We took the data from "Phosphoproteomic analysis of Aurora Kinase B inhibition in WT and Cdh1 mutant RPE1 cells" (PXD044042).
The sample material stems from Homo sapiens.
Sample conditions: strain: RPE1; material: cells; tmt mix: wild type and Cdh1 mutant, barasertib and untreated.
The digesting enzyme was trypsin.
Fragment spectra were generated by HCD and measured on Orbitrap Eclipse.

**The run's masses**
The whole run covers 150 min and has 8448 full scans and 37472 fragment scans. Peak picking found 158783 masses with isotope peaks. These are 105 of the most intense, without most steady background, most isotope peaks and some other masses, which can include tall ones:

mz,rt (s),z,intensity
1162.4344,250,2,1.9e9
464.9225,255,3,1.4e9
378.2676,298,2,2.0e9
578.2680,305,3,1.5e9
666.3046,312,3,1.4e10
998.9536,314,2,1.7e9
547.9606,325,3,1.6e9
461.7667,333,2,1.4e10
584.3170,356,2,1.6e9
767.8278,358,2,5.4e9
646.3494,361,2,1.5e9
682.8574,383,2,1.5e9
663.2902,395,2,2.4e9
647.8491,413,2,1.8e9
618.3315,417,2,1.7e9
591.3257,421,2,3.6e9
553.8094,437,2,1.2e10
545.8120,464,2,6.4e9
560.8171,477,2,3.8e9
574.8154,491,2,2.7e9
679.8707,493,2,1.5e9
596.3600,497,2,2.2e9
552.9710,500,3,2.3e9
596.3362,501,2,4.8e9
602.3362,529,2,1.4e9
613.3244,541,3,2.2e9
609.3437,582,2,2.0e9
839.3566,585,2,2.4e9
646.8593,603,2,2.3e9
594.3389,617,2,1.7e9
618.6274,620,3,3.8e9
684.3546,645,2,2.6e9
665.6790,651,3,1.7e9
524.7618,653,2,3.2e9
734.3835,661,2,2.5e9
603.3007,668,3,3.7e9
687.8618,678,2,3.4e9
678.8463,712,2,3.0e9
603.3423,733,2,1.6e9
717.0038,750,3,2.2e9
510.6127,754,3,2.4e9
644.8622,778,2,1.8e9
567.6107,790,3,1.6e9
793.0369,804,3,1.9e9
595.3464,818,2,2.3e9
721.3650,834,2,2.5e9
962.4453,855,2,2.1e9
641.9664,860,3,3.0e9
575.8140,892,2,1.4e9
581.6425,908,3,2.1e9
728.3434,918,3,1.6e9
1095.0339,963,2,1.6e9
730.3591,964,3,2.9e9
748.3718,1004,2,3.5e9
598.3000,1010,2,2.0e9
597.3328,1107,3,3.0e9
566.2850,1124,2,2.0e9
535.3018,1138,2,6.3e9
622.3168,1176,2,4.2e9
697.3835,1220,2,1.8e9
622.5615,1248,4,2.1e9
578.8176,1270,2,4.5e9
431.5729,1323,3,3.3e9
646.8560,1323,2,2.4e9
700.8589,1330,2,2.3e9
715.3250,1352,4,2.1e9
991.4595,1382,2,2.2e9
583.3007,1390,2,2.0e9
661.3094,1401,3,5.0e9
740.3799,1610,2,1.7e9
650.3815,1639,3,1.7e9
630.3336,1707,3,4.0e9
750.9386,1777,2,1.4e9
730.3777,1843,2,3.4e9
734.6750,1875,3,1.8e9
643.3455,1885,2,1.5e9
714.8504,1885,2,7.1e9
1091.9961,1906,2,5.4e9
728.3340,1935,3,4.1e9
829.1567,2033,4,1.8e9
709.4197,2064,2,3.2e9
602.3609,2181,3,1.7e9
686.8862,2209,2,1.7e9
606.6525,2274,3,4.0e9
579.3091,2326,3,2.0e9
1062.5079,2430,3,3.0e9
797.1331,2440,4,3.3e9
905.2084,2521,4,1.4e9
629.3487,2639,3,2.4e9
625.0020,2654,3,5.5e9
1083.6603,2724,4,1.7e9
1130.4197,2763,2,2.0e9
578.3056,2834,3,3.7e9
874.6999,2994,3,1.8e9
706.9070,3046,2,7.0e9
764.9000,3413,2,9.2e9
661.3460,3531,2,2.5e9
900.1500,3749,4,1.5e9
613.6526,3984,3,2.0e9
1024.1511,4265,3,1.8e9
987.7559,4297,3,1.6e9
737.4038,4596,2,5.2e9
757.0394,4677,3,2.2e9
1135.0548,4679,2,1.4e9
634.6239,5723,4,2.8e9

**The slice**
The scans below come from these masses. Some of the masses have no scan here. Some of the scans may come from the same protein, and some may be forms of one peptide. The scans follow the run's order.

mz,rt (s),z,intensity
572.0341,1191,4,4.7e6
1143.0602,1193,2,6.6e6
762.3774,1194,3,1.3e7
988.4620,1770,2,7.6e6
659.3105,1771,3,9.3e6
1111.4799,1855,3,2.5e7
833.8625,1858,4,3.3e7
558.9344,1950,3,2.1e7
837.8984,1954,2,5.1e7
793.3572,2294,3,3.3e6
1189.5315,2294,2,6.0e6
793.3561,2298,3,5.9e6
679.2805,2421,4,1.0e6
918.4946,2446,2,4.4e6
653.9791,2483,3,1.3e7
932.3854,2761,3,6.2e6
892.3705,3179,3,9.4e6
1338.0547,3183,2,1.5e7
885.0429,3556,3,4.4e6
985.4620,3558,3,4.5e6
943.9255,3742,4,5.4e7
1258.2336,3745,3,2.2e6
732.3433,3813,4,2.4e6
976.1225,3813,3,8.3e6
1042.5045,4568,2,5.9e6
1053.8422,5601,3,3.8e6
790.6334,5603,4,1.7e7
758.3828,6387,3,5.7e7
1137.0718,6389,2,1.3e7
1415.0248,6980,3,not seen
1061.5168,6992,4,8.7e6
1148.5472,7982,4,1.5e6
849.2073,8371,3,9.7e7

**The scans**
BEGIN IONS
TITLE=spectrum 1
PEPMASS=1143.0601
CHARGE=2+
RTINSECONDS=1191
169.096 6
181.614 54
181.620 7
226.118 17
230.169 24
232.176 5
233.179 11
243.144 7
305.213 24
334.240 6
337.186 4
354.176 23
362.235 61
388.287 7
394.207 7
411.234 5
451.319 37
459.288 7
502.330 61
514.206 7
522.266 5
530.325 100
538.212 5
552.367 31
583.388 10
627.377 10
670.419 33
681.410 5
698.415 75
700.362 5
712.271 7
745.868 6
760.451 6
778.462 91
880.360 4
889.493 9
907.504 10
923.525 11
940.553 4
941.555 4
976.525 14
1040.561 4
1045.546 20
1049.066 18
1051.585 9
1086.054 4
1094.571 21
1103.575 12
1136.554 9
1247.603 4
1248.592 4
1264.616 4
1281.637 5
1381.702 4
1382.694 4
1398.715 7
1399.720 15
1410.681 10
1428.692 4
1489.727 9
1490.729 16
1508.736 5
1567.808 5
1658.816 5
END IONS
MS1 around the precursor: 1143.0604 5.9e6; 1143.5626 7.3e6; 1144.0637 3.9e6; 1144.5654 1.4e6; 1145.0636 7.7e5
Sequence: [+304.2071]-GPAPAPQQC[+57.0215]S[+79.9663]EPETK[+304.2071]
Confidence: very high
Other candidates: none in contention
Ions assigned: y1 (451.319), y2 (552.367), y3 (681.410), y4 (778.462), y5 (907.504), b1 (362.235), b2 (459.288), b3 (530.325), b4 (627.377), b5 (698.415), b7 (923.525), b8 (1051.585), y4-H2O (760.451), y5-H2O (889.493), y6-H3PO4 (976.525), y7-H3PO4 (1136.554), y8-H3PO4 (1264.616), y10-H3PO4 (1489.727), a1 (334.240), a3 (502.330), a5 (670.419), internal-PA (169.096), internal-PQ (226.118), internal-PAPA (337.186), internal-PQQ (354.176), internal-PAPQ (394.207), internal-PQQC[+57.0215] (514.206), internal-PAPQQ (522.266), cleaved tag (305.213)

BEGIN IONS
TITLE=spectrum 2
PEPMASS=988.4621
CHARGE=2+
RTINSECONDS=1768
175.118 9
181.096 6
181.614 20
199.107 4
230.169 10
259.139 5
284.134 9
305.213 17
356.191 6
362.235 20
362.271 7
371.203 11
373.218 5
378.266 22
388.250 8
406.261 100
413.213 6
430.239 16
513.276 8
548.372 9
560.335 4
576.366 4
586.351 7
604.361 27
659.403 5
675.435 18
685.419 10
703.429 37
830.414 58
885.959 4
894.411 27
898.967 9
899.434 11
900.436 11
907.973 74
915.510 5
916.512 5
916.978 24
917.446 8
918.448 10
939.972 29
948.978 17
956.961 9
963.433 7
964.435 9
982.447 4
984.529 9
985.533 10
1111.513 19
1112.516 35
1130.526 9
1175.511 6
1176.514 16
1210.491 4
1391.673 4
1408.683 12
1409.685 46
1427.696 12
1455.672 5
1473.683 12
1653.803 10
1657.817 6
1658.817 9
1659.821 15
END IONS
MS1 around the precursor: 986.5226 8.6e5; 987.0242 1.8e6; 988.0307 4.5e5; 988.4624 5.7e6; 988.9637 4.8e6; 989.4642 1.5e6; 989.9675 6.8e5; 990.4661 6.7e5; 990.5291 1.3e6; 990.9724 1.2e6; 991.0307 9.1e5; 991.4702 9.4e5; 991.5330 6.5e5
Sequence: [+304.2071]-TPTVPDS[+79.9663]PGYM[+15.9949]GPTR
Confidence: very high
Other candidates: none in contention
Ions assigned: y1 (175.118), y3 (373.218), y4 (430.239), y8 (894.411), b1 (406.261), b3 (604.361), b4 (703.429), b6 (915.510), y2-NH3 (259.139), y3-NH3 (356.191), y4-NH3 (413.213), y5-CH4SO (513.276), y8-CH4SO (830.414), y9-H3PO4 (963.433), y11-H3PO4 (1175.511), b3-H2O (586.351), b4-H2O (685.419), b7-H3PO4 (984.529), a1 (378.266), a3 (576.366), a4 (675.435), cleaved tag (305.213), b6 isotope (916.512), b7-H3PO4 isotope (985.533)

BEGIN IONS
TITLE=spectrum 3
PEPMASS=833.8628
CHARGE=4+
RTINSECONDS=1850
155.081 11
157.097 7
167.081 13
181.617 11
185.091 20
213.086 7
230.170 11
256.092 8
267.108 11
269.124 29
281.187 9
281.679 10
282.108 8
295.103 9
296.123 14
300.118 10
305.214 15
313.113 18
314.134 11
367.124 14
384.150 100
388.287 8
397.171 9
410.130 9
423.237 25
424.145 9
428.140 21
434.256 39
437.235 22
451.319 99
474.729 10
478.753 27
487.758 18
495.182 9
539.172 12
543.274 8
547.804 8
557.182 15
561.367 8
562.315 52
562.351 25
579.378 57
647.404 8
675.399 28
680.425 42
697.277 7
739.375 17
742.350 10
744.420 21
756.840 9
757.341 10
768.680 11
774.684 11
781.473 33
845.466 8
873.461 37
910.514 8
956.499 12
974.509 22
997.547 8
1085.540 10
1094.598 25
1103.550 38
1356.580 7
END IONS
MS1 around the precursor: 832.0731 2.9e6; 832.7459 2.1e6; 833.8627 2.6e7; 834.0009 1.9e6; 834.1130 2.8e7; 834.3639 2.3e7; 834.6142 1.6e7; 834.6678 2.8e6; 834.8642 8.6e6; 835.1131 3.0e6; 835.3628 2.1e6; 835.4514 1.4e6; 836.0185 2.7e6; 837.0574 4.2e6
Sequence: [+304.2071]-EQLS[+79.9663]ETEGS[+79.9663]GEDEPGNDPSETTQK[+304.2071]
Confidence: very high
Other candidates: none in contention
Ions assigned: y1 (451.319), y2 (579.378), y3 (680.425), y4 (781.473), y5 (910.514), y6 (997.547), y7 (1094.598), y7++ (547.804), y11++ (739.375), b1 (434.256), b2 (562.315), b3 (675.399), y2-H2O (561.367), y2-NH3 (562.351), y2-NH3++ (281.679), b4-H3PO4 (744.420), b5-H3PO4 (873.461), b6-H3PO4 (974.509), b7-H3PO4 (1103.550), a3 (647.404), internal-PG (155.081), internal-PS-CO (157.097), internal-PS-H2O (167.081), internal-PS (185.091), internal-DP (213.086), internal-PGN (269.124), internal-DPS-H2O (282.108), internal-PSE-H2O (296.123), internal-DPS (300.118), internal-PSE (314.134), internal-PGND (384.150), internal-LS[+79.9663]E (410.130), cleaved tag (305.214)

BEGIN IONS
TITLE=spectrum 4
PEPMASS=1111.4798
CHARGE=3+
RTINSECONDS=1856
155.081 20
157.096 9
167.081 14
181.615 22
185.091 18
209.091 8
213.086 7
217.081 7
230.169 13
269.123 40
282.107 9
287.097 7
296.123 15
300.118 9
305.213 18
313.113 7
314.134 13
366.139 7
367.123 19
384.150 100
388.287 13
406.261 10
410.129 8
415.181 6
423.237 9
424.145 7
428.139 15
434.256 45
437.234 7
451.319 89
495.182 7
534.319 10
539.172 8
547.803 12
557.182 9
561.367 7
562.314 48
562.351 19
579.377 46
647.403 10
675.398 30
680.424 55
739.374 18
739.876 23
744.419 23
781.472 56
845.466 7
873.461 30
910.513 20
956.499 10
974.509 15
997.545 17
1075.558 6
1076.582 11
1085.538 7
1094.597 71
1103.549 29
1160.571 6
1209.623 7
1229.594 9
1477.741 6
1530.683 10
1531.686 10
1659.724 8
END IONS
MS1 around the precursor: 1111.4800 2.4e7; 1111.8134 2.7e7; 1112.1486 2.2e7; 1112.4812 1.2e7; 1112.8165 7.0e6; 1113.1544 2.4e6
The same neutral mass as scan 3, at another charge and at about the same time. The peaks in common include that scan's y2, y3, y4, y5, y6, y7, y7++ and y11++.
Sequence: [+304.2071]-EQLS[+79.9663]ETEGS[+79.9663]GEDEPGNDPSETTQK[+304.2071]
Confidence: high
Other candidates: [+304.2071]-EQLSET[+79.9663]EGS[+79.9663]GEDEPGNDPSETTQK[+304.2071] (very low)
These differ only in where the modification sits.
Ions assigned (best match): y1 (451.319), y2 (579.377), y3 (680.424), y4 (781.472), y5 (910.513), y6 (997.545), y7 (1094.597), y7++ (547.803), y8 (1209.623), y11 (1477.741), y11++ (739.374), b1 (434.256), b2 (562.314), b3 (675.398), y2-H2O (561.367), y2-NH3 (562.351), y7-H2O (1076.582), b4-H3PO4 (744.419), b5-H3PO4 (873.461), b6-H3PO4 (974.509), b7-H3PO4 (1103.549), b8-H3PO4 (1160.571), a1 (406.261), a2 (534.319), a3 (647.403), internal-PG (155.081), internal-PS-CO (157.096), internal-PS-H2O (167.081), internal-PS (185.091), internal-DP (213.086), internal-SE (217.081), internal-PGN (269.123), internal-DPS-H2O (282.107), internal-GND (287.097), internal-PSE-H2O (296.123), internal-DPS (300.118), internal-PSE (314.134), internal-PGND (384.150), internal-LS[+79.9663]E (410.129), internal-PSET (415.181), cleaved tag (305.213), y11++ isotope (739.876)

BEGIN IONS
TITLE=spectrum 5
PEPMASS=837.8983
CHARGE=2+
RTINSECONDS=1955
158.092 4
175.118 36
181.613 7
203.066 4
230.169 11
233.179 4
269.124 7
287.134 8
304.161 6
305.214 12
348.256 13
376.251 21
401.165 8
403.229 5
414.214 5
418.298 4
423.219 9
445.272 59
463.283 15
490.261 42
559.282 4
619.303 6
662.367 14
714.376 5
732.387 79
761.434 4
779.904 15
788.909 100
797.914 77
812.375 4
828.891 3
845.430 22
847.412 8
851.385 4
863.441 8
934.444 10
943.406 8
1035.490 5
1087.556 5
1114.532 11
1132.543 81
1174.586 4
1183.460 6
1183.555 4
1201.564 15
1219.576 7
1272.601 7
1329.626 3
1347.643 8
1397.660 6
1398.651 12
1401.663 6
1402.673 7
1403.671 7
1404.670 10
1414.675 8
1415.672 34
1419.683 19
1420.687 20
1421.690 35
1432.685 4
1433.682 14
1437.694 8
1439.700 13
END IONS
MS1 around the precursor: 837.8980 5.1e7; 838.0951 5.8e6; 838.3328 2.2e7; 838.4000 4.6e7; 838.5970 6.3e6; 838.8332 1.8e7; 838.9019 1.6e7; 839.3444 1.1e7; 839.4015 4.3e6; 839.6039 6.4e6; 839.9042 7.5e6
Sequence: [+304.2071]-AS[+79.9663]PTSDIESVER
Confidence: very high
Other candidates: none in contention
Ions assigned: y1 (175.118), y2 (304.161), y3 (403.229), y4 (490.261), y5 (619.303), y6 (732.387), y7 (847.412), y8 (934.444), y9 (1035.490), y10 (1132.543), b1 (376.251), b6 (943.406), y1-NH3 (158.092), y2-NH3 (287.134), y6-H2O (714.376), y10-H2O (1114.532), y11-H3PO4 (1201.564), b2-H3PO4 (445.272), b6-H3PO4 (845.430), b8-H3PO4 (1087.556), b9-H3PO4 (1174.586), a1 (348.256), precursor-H3PO4++ (788.909), precursor-H2O++ (828.891), internal-SD (203.066), internal-PTSD (401.165), cleaved tag (305.214)

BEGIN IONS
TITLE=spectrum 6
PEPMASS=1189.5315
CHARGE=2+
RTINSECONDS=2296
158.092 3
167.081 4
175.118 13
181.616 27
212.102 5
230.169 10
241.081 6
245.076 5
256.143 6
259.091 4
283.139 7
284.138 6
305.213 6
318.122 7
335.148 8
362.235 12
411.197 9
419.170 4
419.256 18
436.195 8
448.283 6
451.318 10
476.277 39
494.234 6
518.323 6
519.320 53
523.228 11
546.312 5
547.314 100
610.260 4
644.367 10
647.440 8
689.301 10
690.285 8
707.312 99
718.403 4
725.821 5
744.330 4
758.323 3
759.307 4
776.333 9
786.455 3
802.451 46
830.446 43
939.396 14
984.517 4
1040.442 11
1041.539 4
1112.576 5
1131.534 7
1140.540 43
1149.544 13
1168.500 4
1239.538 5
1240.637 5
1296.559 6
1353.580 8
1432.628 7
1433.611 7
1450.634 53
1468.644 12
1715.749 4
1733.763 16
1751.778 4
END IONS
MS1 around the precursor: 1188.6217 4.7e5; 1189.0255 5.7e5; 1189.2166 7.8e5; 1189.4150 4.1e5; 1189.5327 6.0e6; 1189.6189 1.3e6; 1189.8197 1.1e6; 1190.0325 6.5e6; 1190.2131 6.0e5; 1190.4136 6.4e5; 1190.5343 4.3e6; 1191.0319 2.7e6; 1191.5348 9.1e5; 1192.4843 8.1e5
Sequence: [+304.2071]-GGGAPWPGGAQTYS[+79.9663]PSSTC[+57.0215]R
Confidence: very high
Other candidates: none in contention
Ions assigned: y1 (175.118), y2 (335.148), y3 (436.195), y4 (523.228), y5 (610.260), y6 (707.312), b1 (362.235), b2 (419.256), b3 (476.277), b4 (547.314), b5 (644.367), b6 (830.446), b8 (984.517), b9 (1041.539), b10 (1112.576), b11 (1240.637), y1-NH3 (158.092), y2-NH3 (318.122), y3-NH3 (419.170), y6-H2O (689.301), y6-NH3 (690.285), y7-H3PO4 (776.333), y8-H3PO4 (939.396), y9-H3PO4 (1040.442), y10-H3PO4 (1168.500), y11-H3PO4 (1239.538), y12-H3PO4 (1296.559), y13-H3PO4 (1353.580), y14-H3PO4 (1450.634), y14-H3PO4++ (725.821), y16-H3PO4 (1733.763), b15-NH3 (1751.778), a3 (448.283), a4 (519.320), a6 (802.451), precursor-H3PO4++ (1140.540), internal-PGG (212.102), internal-PW-CO (256.143), internal-GGAP (283.139), internal-PW (284.138), internal-PGGAQ (411.197), cleaved tag (305.213)

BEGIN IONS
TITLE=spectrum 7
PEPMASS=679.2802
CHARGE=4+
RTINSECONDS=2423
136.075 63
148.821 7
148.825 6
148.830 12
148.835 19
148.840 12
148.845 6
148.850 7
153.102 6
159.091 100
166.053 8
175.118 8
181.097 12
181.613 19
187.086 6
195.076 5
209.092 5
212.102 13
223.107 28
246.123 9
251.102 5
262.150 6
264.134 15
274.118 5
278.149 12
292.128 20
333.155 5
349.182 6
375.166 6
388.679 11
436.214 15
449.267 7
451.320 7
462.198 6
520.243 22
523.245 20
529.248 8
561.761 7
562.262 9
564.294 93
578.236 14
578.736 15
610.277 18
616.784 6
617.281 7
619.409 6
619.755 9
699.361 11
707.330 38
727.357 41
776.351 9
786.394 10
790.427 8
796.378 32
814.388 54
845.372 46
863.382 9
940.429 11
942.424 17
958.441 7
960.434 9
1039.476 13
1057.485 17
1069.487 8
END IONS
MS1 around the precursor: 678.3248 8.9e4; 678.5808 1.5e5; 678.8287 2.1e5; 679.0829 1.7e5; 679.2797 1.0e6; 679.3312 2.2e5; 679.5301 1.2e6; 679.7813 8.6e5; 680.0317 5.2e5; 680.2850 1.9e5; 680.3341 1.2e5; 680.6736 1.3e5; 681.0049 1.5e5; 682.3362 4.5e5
Sequence: [+304.2071]-GSDYSWSYQT[+79.9663]PPSS[+79.9663]PSSSSSR
Confidence: low
Other candidates: [+304.2071]-GSDYSWS[+79.9663]YQTPPSS[+79.9663]PSSSSSR (low)
These differ only in where the modification sits.
Ions assigned (best match): y1 (175.118), y2 (262.150), y3 (349.182), y4 (436.214), y5 (523.245), y6 (610.277), y7 (707.330), y11++ (578.236), b2 (449.267), b3 (564.294), b4 (727.357), b5 (814.388), y8-H3PO4 (776.351), y8-H3PO4++ (388.679), y9-H3PO4 (863.382), y10-H3PO4 (960.434), y11-H3PO4 (1057.485), y11-H3PO4++ (529.248), y12-H3PO4++ (619.755), b5-H2O (796.378), b7-H2O (1069.487), a4 (699.361), a5 (786.394), internal-YS-CO (223.107), internal-SW-CO (246.123), internal-YS (251.102), internal-YQ-CO (264.134), internal-SW (274.118), internal-YQ (292.128), imm(Y) (136.075), imm(W) (159.091), y11++ isotope (578.736)

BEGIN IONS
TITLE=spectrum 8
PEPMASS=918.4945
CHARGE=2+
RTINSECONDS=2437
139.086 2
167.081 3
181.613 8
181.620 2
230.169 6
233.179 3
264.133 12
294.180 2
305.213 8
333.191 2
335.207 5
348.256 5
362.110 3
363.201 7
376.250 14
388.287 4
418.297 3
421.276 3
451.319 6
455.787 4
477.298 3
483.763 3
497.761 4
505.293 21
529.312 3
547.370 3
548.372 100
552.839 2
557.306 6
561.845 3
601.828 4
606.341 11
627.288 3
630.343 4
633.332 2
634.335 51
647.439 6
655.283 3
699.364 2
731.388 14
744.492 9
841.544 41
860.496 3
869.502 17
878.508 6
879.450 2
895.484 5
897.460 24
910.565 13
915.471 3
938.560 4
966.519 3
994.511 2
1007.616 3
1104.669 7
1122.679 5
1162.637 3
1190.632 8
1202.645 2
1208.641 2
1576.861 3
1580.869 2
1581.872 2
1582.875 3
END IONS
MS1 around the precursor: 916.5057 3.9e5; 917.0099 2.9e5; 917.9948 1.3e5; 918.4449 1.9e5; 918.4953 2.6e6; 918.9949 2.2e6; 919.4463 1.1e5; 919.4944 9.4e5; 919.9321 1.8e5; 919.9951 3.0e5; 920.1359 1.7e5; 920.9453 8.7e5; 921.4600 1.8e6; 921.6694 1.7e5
Sequence: [+304.2071]-AEEPPS[+79.9663]PPVPK[+304.2071]
Confidence: very high
Other candidates: none in contention
Ions assigned: y1 (451.319), y2 (548.372), y3 (647.439), y4 (744.492), y5 (841.544), y5++ (421.276), y8 (1202.645), y8++ (601.828), b1 (376.250), b2 (505.293), b3 (634.335), b4 (731.388), y6-H3PO4 (910.565), y6-H3PO4++ (455.787), y7-H3PO4 (1007.616), y8-H3PO4 (1104.669), y8-H3PO4++ (552.839), b6-H3PO4 (897.460), b7-H3PO4 (994.511), b9-H3PO4 (1190.632), a1 (348.256), a2 (477.298), a3 (606.341), precursor-H3PO4++ (869.502), internal-PPV (294.180), internal-PPS[+79.9663] (362.110), internal-PPS[+79.9663]PPV (655.283), cleaved tag (305.213)

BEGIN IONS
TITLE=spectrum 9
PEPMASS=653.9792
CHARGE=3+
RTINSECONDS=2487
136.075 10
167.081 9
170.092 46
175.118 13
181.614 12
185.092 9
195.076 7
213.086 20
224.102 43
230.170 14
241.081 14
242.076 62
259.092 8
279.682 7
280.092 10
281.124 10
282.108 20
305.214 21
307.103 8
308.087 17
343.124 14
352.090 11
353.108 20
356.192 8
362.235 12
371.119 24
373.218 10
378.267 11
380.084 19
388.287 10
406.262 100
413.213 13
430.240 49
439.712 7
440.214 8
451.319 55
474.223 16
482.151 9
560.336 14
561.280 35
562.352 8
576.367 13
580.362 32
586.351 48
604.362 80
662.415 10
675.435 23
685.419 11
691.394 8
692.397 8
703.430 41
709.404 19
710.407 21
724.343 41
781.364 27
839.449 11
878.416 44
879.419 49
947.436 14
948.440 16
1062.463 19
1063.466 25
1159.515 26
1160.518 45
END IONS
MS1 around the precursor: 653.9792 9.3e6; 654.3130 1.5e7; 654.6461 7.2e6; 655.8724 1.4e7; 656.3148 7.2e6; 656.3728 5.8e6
Relative to scan 2, this peptide measures about 15.99 Da lighter. Shared peaks include that scan's b1, b3, b4, y1, y3 and y4. Moved by the same mass: scan 2's y8 to 878.416.
Sequence: [+304.2071]-TPTVPDS[+79.9663]PGYMGPTR
Confidence: very high
Other candidates: none in contention
Ions assigned: y1 (175.118), y3 (373.218), y4 (430.240), y5 (561.280), y6 (724.343), y7 (781.364), y8 (878.416), y8++ (439.712), b1 (406.262), b3 (604.362), b4 (703.430), y3-NH3 (356.192), y4-NH3 (413.213), y9-H3PO4 (947.436), y9-H3PO4++ (474.223), y10-H3PO4 (1062.463), y11-H3PO4 (1159.515), b3-H2O (586.351), b4-H2O (685.419), a1 (378.267), a3 (576.367), a4 (675.435), internal-PD-CO (185.092), internal-PD (213.086), internal-PDS[+79.9663] (380.084), imm(Y) (136.075), cleaved tag (305.214), y8++ isotope (440.214), y8 isotope (879.419), y9-H3PO4 isotope (948.440), y10-H3PO4 isotope (1063.466)

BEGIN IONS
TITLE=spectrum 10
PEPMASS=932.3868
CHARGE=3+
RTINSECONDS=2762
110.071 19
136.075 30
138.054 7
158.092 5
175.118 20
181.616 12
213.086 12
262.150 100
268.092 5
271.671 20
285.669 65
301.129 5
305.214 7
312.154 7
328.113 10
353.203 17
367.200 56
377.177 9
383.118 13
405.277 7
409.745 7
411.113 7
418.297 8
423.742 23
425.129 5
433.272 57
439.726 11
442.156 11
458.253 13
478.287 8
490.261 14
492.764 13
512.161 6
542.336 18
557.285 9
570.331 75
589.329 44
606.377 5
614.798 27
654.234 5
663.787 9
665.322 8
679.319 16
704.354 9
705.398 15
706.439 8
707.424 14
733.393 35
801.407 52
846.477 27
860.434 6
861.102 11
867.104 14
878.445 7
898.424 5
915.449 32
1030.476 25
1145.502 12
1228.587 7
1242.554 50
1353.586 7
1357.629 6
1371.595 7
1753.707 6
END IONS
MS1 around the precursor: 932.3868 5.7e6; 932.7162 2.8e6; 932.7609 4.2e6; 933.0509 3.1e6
Sequence: [+304.2071]-QHYLS[+79.9663]S[+79.9663]EDEPDDNPDVLDSR
Confidence: very high
Other candidates: none in contention
Ions assigned: y1 (175.118), y2 (262.150), y3 (377.177), y4 (490.261), y5 (589.329), y6 (704.354), y7 (801.407), y8 (915.449), y9 (1030.476), y10 (1145.502), y11 (1242.554), y12 (1371.595), b1 (433.272), b2 (570.331), b2++ (285.669), b3 (733.393), b3++ (367.200), b4 (846.477), b4++ (423.742), y1-NH3 (158.092), y8-NH3 (898.424), y12-H2O (1353.586), b5-H3PO4++ (458.253), b8-H3PO4++ (663.787), a1 (405.277), a2 (542.336), a3 (705.398), internal-PD (213.086), internal-HY (301.129), internal-PDV (312.154), internal-PDD (328.113), internal-PDDN (442.156), internal-PDDNPD (654.234), imm(H) (110.071), imm(Y) (136.075), cleaved tag (305.214)

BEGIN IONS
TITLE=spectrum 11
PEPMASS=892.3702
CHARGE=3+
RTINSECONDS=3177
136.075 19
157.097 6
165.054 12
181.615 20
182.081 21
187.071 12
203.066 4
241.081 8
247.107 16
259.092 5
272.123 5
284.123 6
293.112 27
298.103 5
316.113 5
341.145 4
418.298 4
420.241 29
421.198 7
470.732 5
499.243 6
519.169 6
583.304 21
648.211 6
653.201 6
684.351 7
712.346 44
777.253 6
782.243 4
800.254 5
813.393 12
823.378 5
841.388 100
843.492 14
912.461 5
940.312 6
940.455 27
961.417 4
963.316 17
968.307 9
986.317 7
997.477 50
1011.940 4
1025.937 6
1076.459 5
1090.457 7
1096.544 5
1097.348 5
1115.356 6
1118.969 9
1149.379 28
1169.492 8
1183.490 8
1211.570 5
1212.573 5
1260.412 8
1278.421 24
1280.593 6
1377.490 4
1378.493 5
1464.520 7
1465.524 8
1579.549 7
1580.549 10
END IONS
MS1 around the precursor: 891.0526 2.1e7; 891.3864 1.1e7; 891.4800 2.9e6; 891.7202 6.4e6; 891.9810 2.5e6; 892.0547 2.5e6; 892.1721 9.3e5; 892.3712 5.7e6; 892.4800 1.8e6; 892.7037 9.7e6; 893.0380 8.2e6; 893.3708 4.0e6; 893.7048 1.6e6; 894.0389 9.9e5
Sequence: [+304.2071]-DYEEVGVDSVEGEGEEEGEEY, carrying a sodium ion in place of a proton (+21.982 Da) at an undetermined site
Confidence: high
Other candidates: none in contention
Ions assigned: y1 (182.081), y4 (519.169), y5 (648.211), y6 (777.253), y8 (963.316), y10 (1149.379), y11 (1278.421), y12 (1377.490), y13 (1464.520), y14 (1579.549), b1 (420.241), b2 (583.304), b3 (712.346), b4 (841.388), b5 (940.455), b6 (997.477), b7 (1096.544), b8 (1211.570), y2-H2O (293.112), y11-H2O (1260.412), b4-H2O (823.378), b9-H2O (1280.593), a3 (684.351), a4 (813.393), a5 (912.461), internal-VG (157.097), internal-EG (187.071), internal-DS (203.066), internal-EE-H2O (241.081), internal-EE (259.092), internal-GVD (272.123), internal-EGE-H2O (298.103), internal-EGE (316.113), imm(Y) (136.075), b8 isotope (1212.573), y12 isotope (1378.493), y13 isotope (1465.524), y14 isotope (1580.549)

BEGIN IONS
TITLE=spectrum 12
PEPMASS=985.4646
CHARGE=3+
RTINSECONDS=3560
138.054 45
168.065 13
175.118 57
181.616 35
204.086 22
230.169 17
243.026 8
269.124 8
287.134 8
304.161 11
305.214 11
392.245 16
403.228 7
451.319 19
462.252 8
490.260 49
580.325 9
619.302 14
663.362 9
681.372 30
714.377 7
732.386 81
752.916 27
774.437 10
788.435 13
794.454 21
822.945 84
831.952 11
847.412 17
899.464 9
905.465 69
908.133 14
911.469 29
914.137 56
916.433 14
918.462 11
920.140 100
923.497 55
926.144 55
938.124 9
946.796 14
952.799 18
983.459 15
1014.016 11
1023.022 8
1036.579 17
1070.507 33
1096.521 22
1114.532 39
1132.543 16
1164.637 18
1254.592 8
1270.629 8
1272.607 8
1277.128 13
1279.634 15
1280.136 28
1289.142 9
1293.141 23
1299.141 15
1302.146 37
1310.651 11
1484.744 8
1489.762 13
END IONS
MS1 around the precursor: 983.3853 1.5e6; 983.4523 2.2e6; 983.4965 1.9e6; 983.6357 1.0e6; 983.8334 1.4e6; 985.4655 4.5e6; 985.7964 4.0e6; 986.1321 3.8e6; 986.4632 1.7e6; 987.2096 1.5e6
Compared with scan 5, the neutral mass is about 1279.59 Da heavier. Shared peaks include that scan's y1, y2, y3, y4, y5, y6 and y7.
Sequence: [+304.2071]-STSTLEIQPSRAS[+79.9663]PTS[+79.9663]DIESVER
Confidence: high
Other candidates: [+304.2071]-STSTLEIQPSRAS[+79.9663]PT[+79.9663]SDIESVER (very low)
These differ only in where the modification sits.
Ions assigned (best match): y1 (175.118), y2 (304.161), y3 (403.228), y4 (490.260), y5 (619.302), y6 (732.386), y7 (847.412), b1 (392.245), b3 (580.325), b4 (681.372), b5 (794.454), b6 (923.497), b7 (1036.579), b8 (1164.637), b11++ (752.916), b12++ (788.435), y2-NH3 (287.134), y6-H2O (714.377), y8-H3PO4 (916.433), y10-H3PO4 (1114.532), b4-H2O (663.362), b13-H3PO4++ (822.945), b21-H3PO4++ (1277.128), precursor-H3PO4+++ (952.799), cleaved tag (305.214)

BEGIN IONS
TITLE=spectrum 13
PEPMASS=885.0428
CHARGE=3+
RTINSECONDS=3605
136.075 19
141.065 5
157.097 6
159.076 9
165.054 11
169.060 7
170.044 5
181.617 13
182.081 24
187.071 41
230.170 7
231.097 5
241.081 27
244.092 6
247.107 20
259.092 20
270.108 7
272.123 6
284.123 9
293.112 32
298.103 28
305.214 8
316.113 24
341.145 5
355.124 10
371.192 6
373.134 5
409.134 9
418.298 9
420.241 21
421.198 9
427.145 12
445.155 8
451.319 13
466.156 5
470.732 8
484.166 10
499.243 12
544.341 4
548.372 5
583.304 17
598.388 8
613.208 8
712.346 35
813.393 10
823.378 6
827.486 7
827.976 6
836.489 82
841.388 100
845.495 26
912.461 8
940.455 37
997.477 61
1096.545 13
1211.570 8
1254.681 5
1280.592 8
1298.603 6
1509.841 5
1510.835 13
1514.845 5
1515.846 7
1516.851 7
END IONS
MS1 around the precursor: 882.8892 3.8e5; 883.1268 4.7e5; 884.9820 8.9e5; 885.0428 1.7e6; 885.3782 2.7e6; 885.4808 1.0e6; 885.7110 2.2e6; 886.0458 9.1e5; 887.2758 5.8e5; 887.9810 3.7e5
Relative to scan 11, the neutral mass is about 21.98 Da lighter. Shared peaks include that scan's b2, b3, b4, b5, b6, b7, b8 and y1.
Sequence: [+304.2071]-DYEEVGVDSVEGEGEEEGEEY
Confidence: very high
Other candidates: none in contention
Ions assigned: y1 (182.081), b1 (420.241), b2 (583.304), b3 (712.346), b4 (841.388), b5 (940.455), b6 (997.477), b7 (1096.545), b8 (1211.570), b9 (1298.603), y2-H2O (293.112), b4-H2O (823.378), b9-H2O (1280.592), a4 (813.393), a5 (912.461), internal-GEG (244.092), internal-GVD (272.123), internal-EGE-H2O (298.103), internal-EGE (316.113), internal-VGVD (371.192), internal-EGEG (373.134), internal-EGEE (445.155), imm(Y) (136.075), cleaved tag (305.214)

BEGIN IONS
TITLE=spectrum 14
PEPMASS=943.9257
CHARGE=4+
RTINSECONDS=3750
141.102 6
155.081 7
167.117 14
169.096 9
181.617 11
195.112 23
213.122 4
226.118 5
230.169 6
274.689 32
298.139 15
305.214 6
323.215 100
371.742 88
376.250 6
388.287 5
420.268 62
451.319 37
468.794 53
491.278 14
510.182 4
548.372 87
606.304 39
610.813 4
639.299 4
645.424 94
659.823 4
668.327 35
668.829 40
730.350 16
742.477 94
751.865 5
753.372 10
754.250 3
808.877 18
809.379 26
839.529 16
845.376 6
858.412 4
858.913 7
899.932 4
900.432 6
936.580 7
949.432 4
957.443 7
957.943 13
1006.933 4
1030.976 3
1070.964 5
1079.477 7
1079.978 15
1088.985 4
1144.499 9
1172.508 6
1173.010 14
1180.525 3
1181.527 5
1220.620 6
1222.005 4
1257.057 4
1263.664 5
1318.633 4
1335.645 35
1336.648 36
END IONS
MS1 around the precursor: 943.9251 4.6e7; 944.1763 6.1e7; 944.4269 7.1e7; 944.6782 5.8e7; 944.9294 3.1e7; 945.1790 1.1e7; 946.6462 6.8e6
Sequence: [+304.2071]-ADDFPVRDDPS[+79.9663]DVT[+79.9663]DEDEGPAEPPPPPK[+304.2071]
Confidence: very high
Other candidates: none in contention
Ions assigned: y1 (451.319), y2 (548.372), y2++ (274.689), y3 (645.424), y3++ (323.215), y4 (742.477), y4++ (371.742), y5 (839.529), y5++ (420.268), y6 (936.580), y6++ (468.794), b1 (376.250), b2 (491.278), b3 (606.304), b4 (753.372), b8 (1220.620), b8++ (610.813), b9 (1335.645), b9++ (668.327), b12-H3PO4++ (808.877), b13-H3PO4++ (858.412), internal-PA-CO (141.102), internal-GP (155.081), internal-PP-CO (167.117), internal-PA (169.096), internal-PP (195.112), internal-GPA (226.118), internal-PAE (298.139), cleaved tag (305.214), b9++ isotope (668.829), b12-H3PO4++ isotope (809.379), b13-H3PO4++ isotope (858.913), b9 isotope (1336.648)

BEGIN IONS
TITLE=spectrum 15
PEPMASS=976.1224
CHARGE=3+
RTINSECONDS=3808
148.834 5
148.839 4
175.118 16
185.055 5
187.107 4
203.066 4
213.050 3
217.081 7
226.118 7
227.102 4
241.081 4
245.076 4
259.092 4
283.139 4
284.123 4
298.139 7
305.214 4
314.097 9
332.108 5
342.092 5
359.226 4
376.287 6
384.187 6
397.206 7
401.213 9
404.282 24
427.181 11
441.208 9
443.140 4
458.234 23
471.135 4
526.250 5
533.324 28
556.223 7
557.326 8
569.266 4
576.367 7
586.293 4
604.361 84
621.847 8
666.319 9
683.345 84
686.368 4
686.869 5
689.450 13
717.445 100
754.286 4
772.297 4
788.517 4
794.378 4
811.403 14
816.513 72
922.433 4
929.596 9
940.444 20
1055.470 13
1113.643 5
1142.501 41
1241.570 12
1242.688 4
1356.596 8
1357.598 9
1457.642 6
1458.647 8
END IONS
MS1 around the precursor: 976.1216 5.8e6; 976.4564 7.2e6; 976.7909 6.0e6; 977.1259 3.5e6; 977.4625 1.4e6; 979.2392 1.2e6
Sequence: [+304.2071]-VEAIVIS[+79.9663]DEETDVSDEQPQGPER
Confidence: very high
Other candidates: none in contention
Ions assigned: y1 (175.118), y3 (401.213), y4 (458.234), y5 (586.293), y6 (683.345), y7 (811.403), y8 (940.444), y9 (1055.470), y10 (1142.501), y11 (1241.570), y12 (1356.596), y13 (1457.642), b1 (404.282), b2 (533.324), b3 (604.361), b4 (717.445), b5 (816.513), b6 (929.596), y3-NH3 (384.187), y4-NH3 (441.208), y5-NH3 (569.266), y6-NH3 (666.319), y7-NH3 (794.378), y8-H2O (922.433), b8-H3PO4 (1113.643), b9-H3PO4 (1242.688), a1 (376.287), a3 (576.367), a4 (689.450), a5 (788.517), internal-SD-H2O (185.055), internal-VS (187.107), internal-SD (203.066), internal-TD (217.081), internal-QP (226.118), internal-PE (227.102), internal-EE-H2O (241.081), internal-DE (245.076), internal-EE (259.092), internal-PQG (283.139), internal-GPE (284.123), internal-SDE-H2O (314.097), internal-SDE (332.108), cleaved tag (305.214), y12 isotope (1357.598), y13 isotope (1458.647)

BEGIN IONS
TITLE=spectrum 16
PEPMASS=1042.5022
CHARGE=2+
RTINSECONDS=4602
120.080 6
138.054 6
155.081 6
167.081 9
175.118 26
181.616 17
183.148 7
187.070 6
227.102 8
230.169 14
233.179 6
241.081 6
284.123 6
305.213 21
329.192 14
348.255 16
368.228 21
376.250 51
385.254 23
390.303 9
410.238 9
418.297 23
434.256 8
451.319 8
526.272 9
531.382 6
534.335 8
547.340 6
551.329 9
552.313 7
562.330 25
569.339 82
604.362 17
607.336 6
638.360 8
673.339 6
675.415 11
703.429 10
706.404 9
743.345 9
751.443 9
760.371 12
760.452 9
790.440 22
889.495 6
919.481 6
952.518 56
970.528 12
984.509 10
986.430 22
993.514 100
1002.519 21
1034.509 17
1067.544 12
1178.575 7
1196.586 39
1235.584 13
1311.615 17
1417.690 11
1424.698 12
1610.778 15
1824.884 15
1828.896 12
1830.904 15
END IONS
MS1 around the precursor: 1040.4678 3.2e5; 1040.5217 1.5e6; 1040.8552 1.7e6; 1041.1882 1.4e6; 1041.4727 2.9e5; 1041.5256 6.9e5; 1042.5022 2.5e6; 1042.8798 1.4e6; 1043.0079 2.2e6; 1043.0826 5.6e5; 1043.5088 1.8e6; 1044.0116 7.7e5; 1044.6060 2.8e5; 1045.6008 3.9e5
Sequence: [+304.2071]-AWLDEDSNLS[+79.9663]PSPLR
Confidence: very high
Other candidates: none in contention
Ions assigned: y1 (175.118), y3 (385.254), y5 (569.339), b1 (376.250), b2 (562.330), b3 (675.415), b4 (790.440), b5 (919.481), b6 (1034.509), b8 (1235.584), y3-NH3 (368.228), y5-H2O (551.329), y5-NH3 (552.313), y6-H3PO4 (638.360), y7-H3PO4 (751.443), y9-H3PO4 (952.518), y10-H3PO4 (1067.544), y11-H3PO4 (1196.586), y12-H3PO4 (1311.615), y13-H3PO4 (1424.698), y14-H3PO4 (1610.778), b10-H3PO4 (1417.690), a1 (348.255), a2 (534.335), precursor-H3PO4++ (993.514), cleaved tag (305.213)

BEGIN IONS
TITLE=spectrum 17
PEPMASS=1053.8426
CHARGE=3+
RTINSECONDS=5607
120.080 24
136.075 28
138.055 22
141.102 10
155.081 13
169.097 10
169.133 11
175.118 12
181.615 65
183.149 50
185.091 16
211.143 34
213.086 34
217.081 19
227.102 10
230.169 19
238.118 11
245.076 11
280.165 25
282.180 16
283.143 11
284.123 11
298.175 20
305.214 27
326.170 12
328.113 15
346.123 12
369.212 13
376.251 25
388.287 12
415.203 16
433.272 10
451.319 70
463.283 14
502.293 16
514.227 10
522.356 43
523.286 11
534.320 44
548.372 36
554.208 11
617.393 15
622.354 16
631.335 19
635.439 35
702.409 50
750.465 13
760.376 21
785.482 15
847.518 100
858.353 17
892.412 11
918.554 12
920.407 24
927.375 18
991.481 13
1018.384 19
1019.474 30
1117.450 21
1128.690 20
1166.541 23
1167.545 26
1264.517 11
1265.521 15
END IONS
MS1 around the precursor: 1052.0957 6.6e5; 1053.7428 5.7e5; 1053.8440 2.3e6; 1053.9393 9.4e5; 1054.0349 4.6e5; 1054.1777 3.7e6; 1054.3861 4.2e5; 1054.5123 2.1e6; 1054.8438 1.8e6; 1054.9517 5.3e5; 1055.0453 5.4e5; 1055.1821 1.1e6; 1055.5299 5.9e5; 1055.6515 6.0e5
Sequence: [+304.2071]-AGS[+79.9663]EEC[+57.0215]VFYTDETASPLAPDLAK[+304.2071]
Confidence: very high
Other candidates: none in contention
Ions assigned: y1 (451.319), y2 (522.356), y3 (635.439), y4 (750.465), y5 (847.518), y6 (918.554), y8 (1128.690), b1 (376.251), b2 (433.272), b5 (858.353), b6 (1018.384), b7 (1117.450), b8 (1264.517), b3-H3PO4 (502.293), b4-H3PO4 (631.335), b5-H3PO4 (760.376), b6-H3PO4 (920.407), b7-H3PO4 (1019.474), b8-H3PO4 (1166.541), internal-AP-CO (141.102), internal-AP (169.097), internal-PL-CO (183.149), internal-SP (185.091), internal-PL (211.143), internal-PD (213.086), internal-TD (217.081), internal-DE (245.076), internal-SPL-H2O (280.165), internal-PLA (282.180), internal-APD (284.123), internal-SPL (298.175), internal-PDL (326.170), internal-TDE-H2O (328.113), internal-TDE (346.123), internal-ASPL (369.212), imm(F) (120.080), imm(Y) (136.075), cleaved tag (305.214), b8-H3PO4 isotope (1167.545), b8 isotope (1265.521)

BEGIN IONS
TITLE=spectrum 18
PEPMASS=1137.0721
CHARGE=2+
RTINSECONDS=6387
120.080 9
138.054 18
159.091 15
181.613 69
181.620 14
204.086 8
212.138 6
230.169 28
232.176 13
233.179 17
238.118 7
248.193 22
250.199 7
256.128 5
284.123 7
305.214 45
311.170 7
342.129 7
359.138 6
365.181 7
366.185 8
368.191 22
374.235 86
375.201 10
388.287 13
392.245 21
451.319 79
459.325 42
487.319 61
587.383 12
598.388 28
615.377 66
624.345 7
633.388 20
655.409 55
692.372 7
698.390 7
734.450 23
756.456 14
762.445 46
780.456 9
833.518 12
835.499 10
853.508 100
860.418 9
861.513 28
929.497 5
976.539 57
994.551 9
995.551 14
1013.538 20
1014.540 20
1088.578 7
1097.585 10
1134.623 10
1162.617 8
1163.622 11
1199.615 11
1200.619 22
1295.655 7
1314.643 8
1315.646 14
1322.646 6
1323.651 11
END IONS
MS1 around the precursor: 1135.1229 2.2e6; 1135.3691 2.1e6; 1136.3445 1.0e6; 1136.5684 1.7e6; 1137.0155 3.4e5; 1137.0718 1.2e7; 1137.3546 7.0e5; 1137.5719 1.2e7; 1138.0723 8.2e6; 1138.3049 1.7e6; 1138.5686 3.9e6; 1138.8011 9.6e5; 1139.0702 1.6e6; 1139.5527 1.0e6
Sequence: [+304.2071]-S[+79.9663]IQFVDWC[+57.0215]PTGFK[+304.2071]
Confidence: very high
Other candidates: none in contention
Ions assigned: y1 (451.319), y2 (598.388), y3 (655.409), y4 (756.456), y5 (853.508), y6 (1013.538), y7 (1199.615), y8 (1314.643), b4 (860.418), y5-H2O (835.499), b2-H3PO4 (487.319), b3-H3PO4 (615.377), b4-H3PO4 (762.445), b5-H3PO4 (861.513), b6-H3PO4 (976.539), b7-H3PO4 (1162.617), b8-H3PO4 (1322.646), internal-PTG-H2O (238.118), internal-PTG (256.128), internal-C[+57.0215]PT (359.138), internal-QFV (375.201), imm(F) (120.080), imm(W) (159.091), cleaved tag (305.214), y6 isotope (1014.540), b7-H3PO4 isotope (1163.622)

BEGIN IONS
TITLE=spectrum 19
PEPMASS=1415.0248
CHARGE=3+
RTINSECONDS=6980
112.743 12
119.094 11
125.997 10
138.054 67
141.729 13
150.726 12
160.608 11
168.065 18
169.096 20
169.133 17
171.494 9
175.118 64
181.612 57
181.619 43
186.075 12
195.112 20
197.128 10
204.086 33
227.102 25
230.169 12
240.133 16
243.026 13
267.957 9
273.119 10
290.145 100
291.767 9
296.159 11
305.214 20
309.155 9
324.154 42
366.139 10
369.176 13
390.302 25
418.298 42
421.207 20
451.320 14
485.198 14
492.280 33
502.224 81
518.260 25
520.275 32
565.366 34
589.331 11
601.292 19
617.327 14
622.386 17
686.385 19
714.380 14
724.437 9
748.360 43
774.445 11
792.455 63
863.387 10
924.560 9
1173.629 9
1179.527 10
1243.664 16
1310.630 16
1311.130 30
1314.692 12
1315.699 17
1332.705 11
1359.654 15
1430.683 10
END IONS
Sequence: [+304.2071]-LFGTS[+79.9663]PATEAAPPPPEPVPAAEGPATVQSVEDFVPDDR
Confidence: moderate
Other candidates: [+304.2071]-LFGT[+79.9663]SPATEAAPPPPEPVPAAEGPATVQSVEDFVPDDR (very low)
These differ only in where the modification sits.
Ions assigned (best match): y1 (175.118), y2 (290.145), y4 (502.224), y5 (601.292), y6 (748.360), y7 (863.387), b1 (418.298), b2 (565.366), b3 (622.386), b10 (1359.654), b11 (1430.683), y2-NH3 (273.119), y4-NH3 (485.198), b5-H3PO4 (792.455), b11-H3PO4 (1332.705), a1 (390.302), internal-AAP (240.133), internal-PPE (324.154), internal-EAAP (369.176), internal-PPPE (421.207), internal-PPPPE (518.260), internal-PPEPV (520.275), internal-PPPEPV (617.327), cleaved tag (305.214)

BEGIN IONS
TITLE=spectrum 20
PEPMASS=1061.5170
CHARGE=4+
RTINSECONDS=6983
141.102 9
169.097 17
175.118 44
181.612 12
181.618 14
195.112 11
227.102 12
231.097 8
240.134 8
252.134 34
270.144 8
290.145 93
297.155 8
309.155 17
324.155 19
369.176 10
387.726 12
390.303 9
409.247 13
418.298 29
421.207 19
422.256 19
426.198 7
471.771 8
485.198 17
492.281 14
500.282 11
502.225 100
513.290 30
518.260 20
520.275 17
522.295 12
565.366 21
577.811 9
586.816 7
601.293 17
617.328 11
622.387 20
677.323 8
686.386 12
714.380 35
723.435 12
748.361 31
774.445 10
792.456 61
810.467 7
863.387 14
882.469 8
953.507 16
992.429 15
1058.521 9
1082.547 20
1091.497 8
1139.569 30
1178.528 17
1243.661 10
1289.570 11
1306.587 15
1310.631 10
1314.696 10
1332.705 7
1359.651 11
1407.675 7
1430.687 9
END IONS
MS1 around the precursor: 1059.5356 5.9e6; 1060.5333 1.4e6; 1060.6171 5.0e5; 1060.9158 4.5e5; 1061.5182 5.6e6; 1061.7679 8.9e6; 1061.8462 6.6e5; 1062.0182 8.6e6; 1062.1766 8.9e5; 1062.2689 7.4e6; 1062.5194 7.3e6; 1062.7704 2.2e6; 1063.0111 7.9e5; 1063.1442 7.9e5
Sequence: [+304.2071]-LFGTS[+79.9663]PATEAAPPPPEPVPAAEGPATVQSVEDFVPDDR
Confidence: moderate
Other candidates: [+304.2071]-LFGTSPAT[+79.9663]EAAPPPPEPVPAAEGPATVQSVEDFVPDDR (very low)
These differ only in where the modification sits.
Ions assigned (best match): y1 (175.118), y2 (290.145), y4 (502.225), y5 (601.293), y6 (748.361), y7 (863.387), y8 (992.429), y9 (1091.497), y10 (1178.528), y11 (1306.587), b1 (418.298), b2 (565.366), b3 (622.387), b4 (723.435), b7 (1058.521), b10 (1359.651), b11 (1430.687), y4-NH3 (485.198), y11-NH3 (1289.570), b5-H3PO4 (792.456), b11-H3PO4 (1332.705), a1 (390.303), internal-PA-CO (141.102), internal-PA (169.097), internal-PP (195.112), internal-PE (227.102), internal-TE (231.097), internal-AAP (240.134), internal-PAT-H2O (252.134), internal-PAT (270.144), internal-PPE (324.155), internal-EAAP (369.176), internal-PPPE (421.207), internal-PAAEG (426.198), internal-PPPPE (518.260), internal-PPEPV (520.275), internal-PPPEPV (617.328)

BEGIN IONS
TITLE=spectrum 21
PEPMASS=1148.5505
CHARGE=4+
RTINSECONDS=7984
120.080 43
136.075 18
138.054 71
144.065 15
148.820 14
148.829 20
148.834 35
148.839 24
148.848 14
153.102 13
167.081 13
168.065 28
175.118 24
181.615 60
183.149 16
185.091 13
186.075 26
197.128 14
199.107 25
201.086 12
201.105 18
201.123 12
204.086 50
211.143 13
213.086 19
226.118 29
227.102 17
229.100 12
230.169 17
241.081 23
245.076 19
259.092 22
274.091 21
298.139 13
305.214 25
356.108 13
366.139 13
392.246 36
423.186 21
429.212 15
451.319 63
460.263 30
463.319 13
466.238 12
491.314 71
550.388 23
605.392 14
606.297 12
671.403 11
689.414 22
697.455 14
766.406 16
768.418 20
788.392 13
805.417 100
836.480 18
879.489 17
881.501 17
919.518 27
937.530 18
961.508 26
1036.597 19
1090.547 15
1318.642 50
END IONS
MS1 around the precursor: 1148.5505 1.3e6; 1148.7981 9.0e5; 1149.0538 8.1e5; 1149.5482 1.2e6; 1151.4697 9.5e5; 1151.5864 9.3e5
Sequence: [+304.2071]-SVPTFTVIPEGPRS[+79.9663]PS[+79.9663]PLMVVDNEEEPMEGVPLEQYR selected as M+1
Confidence: high
Other candidates: none in contention
Ions assigned: y1 (175.118), y3 (466.238), y6 (805.417), y8 (961.508), y9 (1090.547), y11 (1318.642), b1 (392.246), b2 (491.314), b4 (689.414), b5 (836.480), b6 (937.530), b7 (1036.597), y6-NH3 (788.392), b4-H2O (671.403), b6-H2O (919.518), a2 (463.319), imm(F) (120.080), imm(Y) (136.075), cleaved tag (305.214)

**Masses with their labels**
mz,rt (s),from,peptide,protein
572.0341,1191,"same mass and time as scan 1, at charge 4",[+304.2071]-GPAPAPQQC[+57.0215]S[+79.9663]EPETK[+304.2071],RABL6
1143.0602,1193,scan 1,[+304.2071]-GPAPAPQQC[+57.0215]S[+79.9663]EPETK[+304.2071],RABL6
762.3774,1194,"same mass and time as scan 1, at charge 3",[+304.2071]-GPAPAPQQC[+57.0215]S[+79.9663]EPETK[+304.2071],RABL6
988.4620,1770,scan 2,[+304.2071]-TPTVPDS[+79.9663]PGYM[+15.9949]GPTR,MTSS2
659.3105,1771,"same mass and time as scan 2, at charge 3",[+304.2071]-TPTVPDS[+79.9663]PGYM[+15.9949]GPTR,MTSS2
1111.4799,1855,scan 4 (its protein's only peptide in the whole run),[+304.2071]-EQLS[+79.9663]ETEGS[+79.9663]GEDEPGNDPSETTQK[+304.2071] (site uncertain),USP4 (rests on one peptide)
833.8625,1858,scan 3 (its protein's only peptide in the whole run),[+304.2071]-EQLS[+79.9663]ETEGS[+79.9663]GEDEPGNDPSETTQK[+304.2071],USP4 (rests on one peptide)
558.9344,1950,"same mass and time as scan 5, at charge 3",[+304.2071]-AS[+79.9663]PTSDIESVER,DCAF5
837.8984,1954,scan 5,[+304.2071]-AS[+79.9663]PTSDIESVER,DCAF5
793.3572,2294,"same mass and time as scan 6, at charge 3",[+304.2071]-GGGAPWPGGAQTYS[+79.9663]PSSTC[+57.0215]R,MTSS2
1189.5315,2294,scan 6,[+304.2071]-GGGAPWPGGAQTYS[+79.9663]PSSTC[+57.0215]R,MTSS2
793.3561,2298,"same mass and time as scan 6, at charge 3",[+304.2071]-GGGAPWPGGAQTYS[+79.9663]PSSTC[+57.0215]R,MTSS2
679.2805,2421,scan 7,[+304.2071]-GSDYSWSYQT[+79.9663]PPSS[+79.9663]PSSSSSR (site uncertain),MTSS2
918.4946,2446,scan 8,[+304.2071]-AEEPPS[+79.9663]PPVPK[+304.2071],DCAF5
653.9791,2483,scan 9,[+304.2071]-TPTVPDS[+79.9663]PGYMGPTR,MTSS2
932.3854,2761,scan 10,[+304.2071]-QHYLS[+79.9663]S[+79.9663]EDEPDDNPDVLDSR,BOD1L1
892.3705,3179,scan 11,"[+304.2071]-DYEEVGVDSVEGEGEEEGEEY and a sodium ion in place of a proton (+21.982 Da), position not fixed by the fragments",TUBA1B (or a close relative)
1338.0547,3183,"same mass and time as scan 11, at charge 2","[+304.2071]-DYEEVGVDSVEGEGEEEGEEY and a sodium ion in place of a proton (+21.982 Da), position not fixed by the fragments",TUBA1B (or a close relative)
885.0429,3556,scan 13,[+304.2071]-DYEEVGVDSVEGEGEEEGEEY,TUBA1B (or a close relative)
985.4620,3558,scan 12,[+304.2071]-STSTLEIQPSRAS[+79.9663]PTS[+79.9663]DIESVER (site uncertain),DCAF5
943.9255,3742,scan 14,[+304.2071]-ADDFPVRDDPS[+79.9663]DVT[+79.9663]DEDEGPAEPPPPPK[+304.2071],RABL6
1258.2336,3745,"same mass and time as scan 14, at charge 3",[+304.2071]-ADDFPVRDDPS[+79.9663]DVT[+79.9663]DEDEGPAEPPPPPK[+304.2071],RABL6
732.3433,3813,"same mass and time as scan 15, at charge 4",[+304.2071]-VEAIVIS[+79.9663]DEETDVSDEQPQGPER,ZBTB3
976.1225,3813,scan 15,[+304.2071]-VEAIVIS[+79.9663]DEETDVSDEQPQGPER,ZBTB3
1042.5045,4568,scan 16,[+304.2071]-AWLDEDSNLS[+79.9663]PSPLR,INO80B
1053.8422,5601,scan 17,[+304.2071]-AGS[+79.9663]EEC[+57.0215]VFYTDETASPLAPDLAK[+304.2071],MTSS2
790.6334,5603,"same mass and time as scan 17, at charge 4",[+304.2071]-AGS[+79.9663]EEC[+57.0215]VFYTDETASPLAPDLAK[+304.2071],MTSS2
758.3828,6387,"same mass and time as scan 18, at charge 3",[+304.2071]-S[+79.9663]IQFVDWC[+57.0215]PTGFK[+304.2071],TUBA1B (or a close relative)
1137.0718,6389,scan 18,[+304.2071]-S[+79.9663]IQFVDWC[+57.0215]PTGFK[+304.2071],TUBA1B (or a close relative)
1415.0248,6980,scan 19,[+304.2071]-LFGTS[+79.9663]PATEAAPPPPEPVPAAEGPATVQSVEDFVPDDR (site uncertain),RABL6
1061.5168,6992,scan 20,[+304.2071]-LFGTS[+79.9663]PATEAAPPPPEPVPAAEGPATVQSVEDFVPDDR (site uncertain),RABL6
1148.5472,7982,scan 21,[+304.2071]-SVPTFTVIPEGPRS[+79.9663]PS[+79.9663]PLMVVDNEEEPMEGVPLEQYR selected as M+1,INO80B
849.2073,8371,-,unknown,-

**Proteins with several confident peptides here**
- Scans 1, 14, 19 and 20: 3 peptides of Rab-like protein 6 (RABL6, Q3YEC7). These scans cover residues 361-398, 483-497 and 586-613 of its 729 residues.
- Scans 2, 6, 7, 9 and 17: 4 peptides of Protein MTSS 2 (MTSS2, Q765P7). These scans cover residues 251-271, 287-306 and 595-632 of its 747 residues.
- Scans 5, 8 and 12: 3 peptides of DDB1- and CUL4-associated factor 5 (DCAF5, Q96JK2). These scans cover residues 636-658 and 789-799 of its 942 residues.
- Scans 11, 13 and 18: 2 peptides of Tubulin alpha-1B chain (TUBA1B, P68363). These scans cover residues 340-352 and 431-451 of its 451 residues. Each could also come from a close relative.
- Scans 16 and 21: 2 peptides of INO80 complex subunit B (INO80B, Q9C086). These scans cover residues 84-135 of its 356 residues.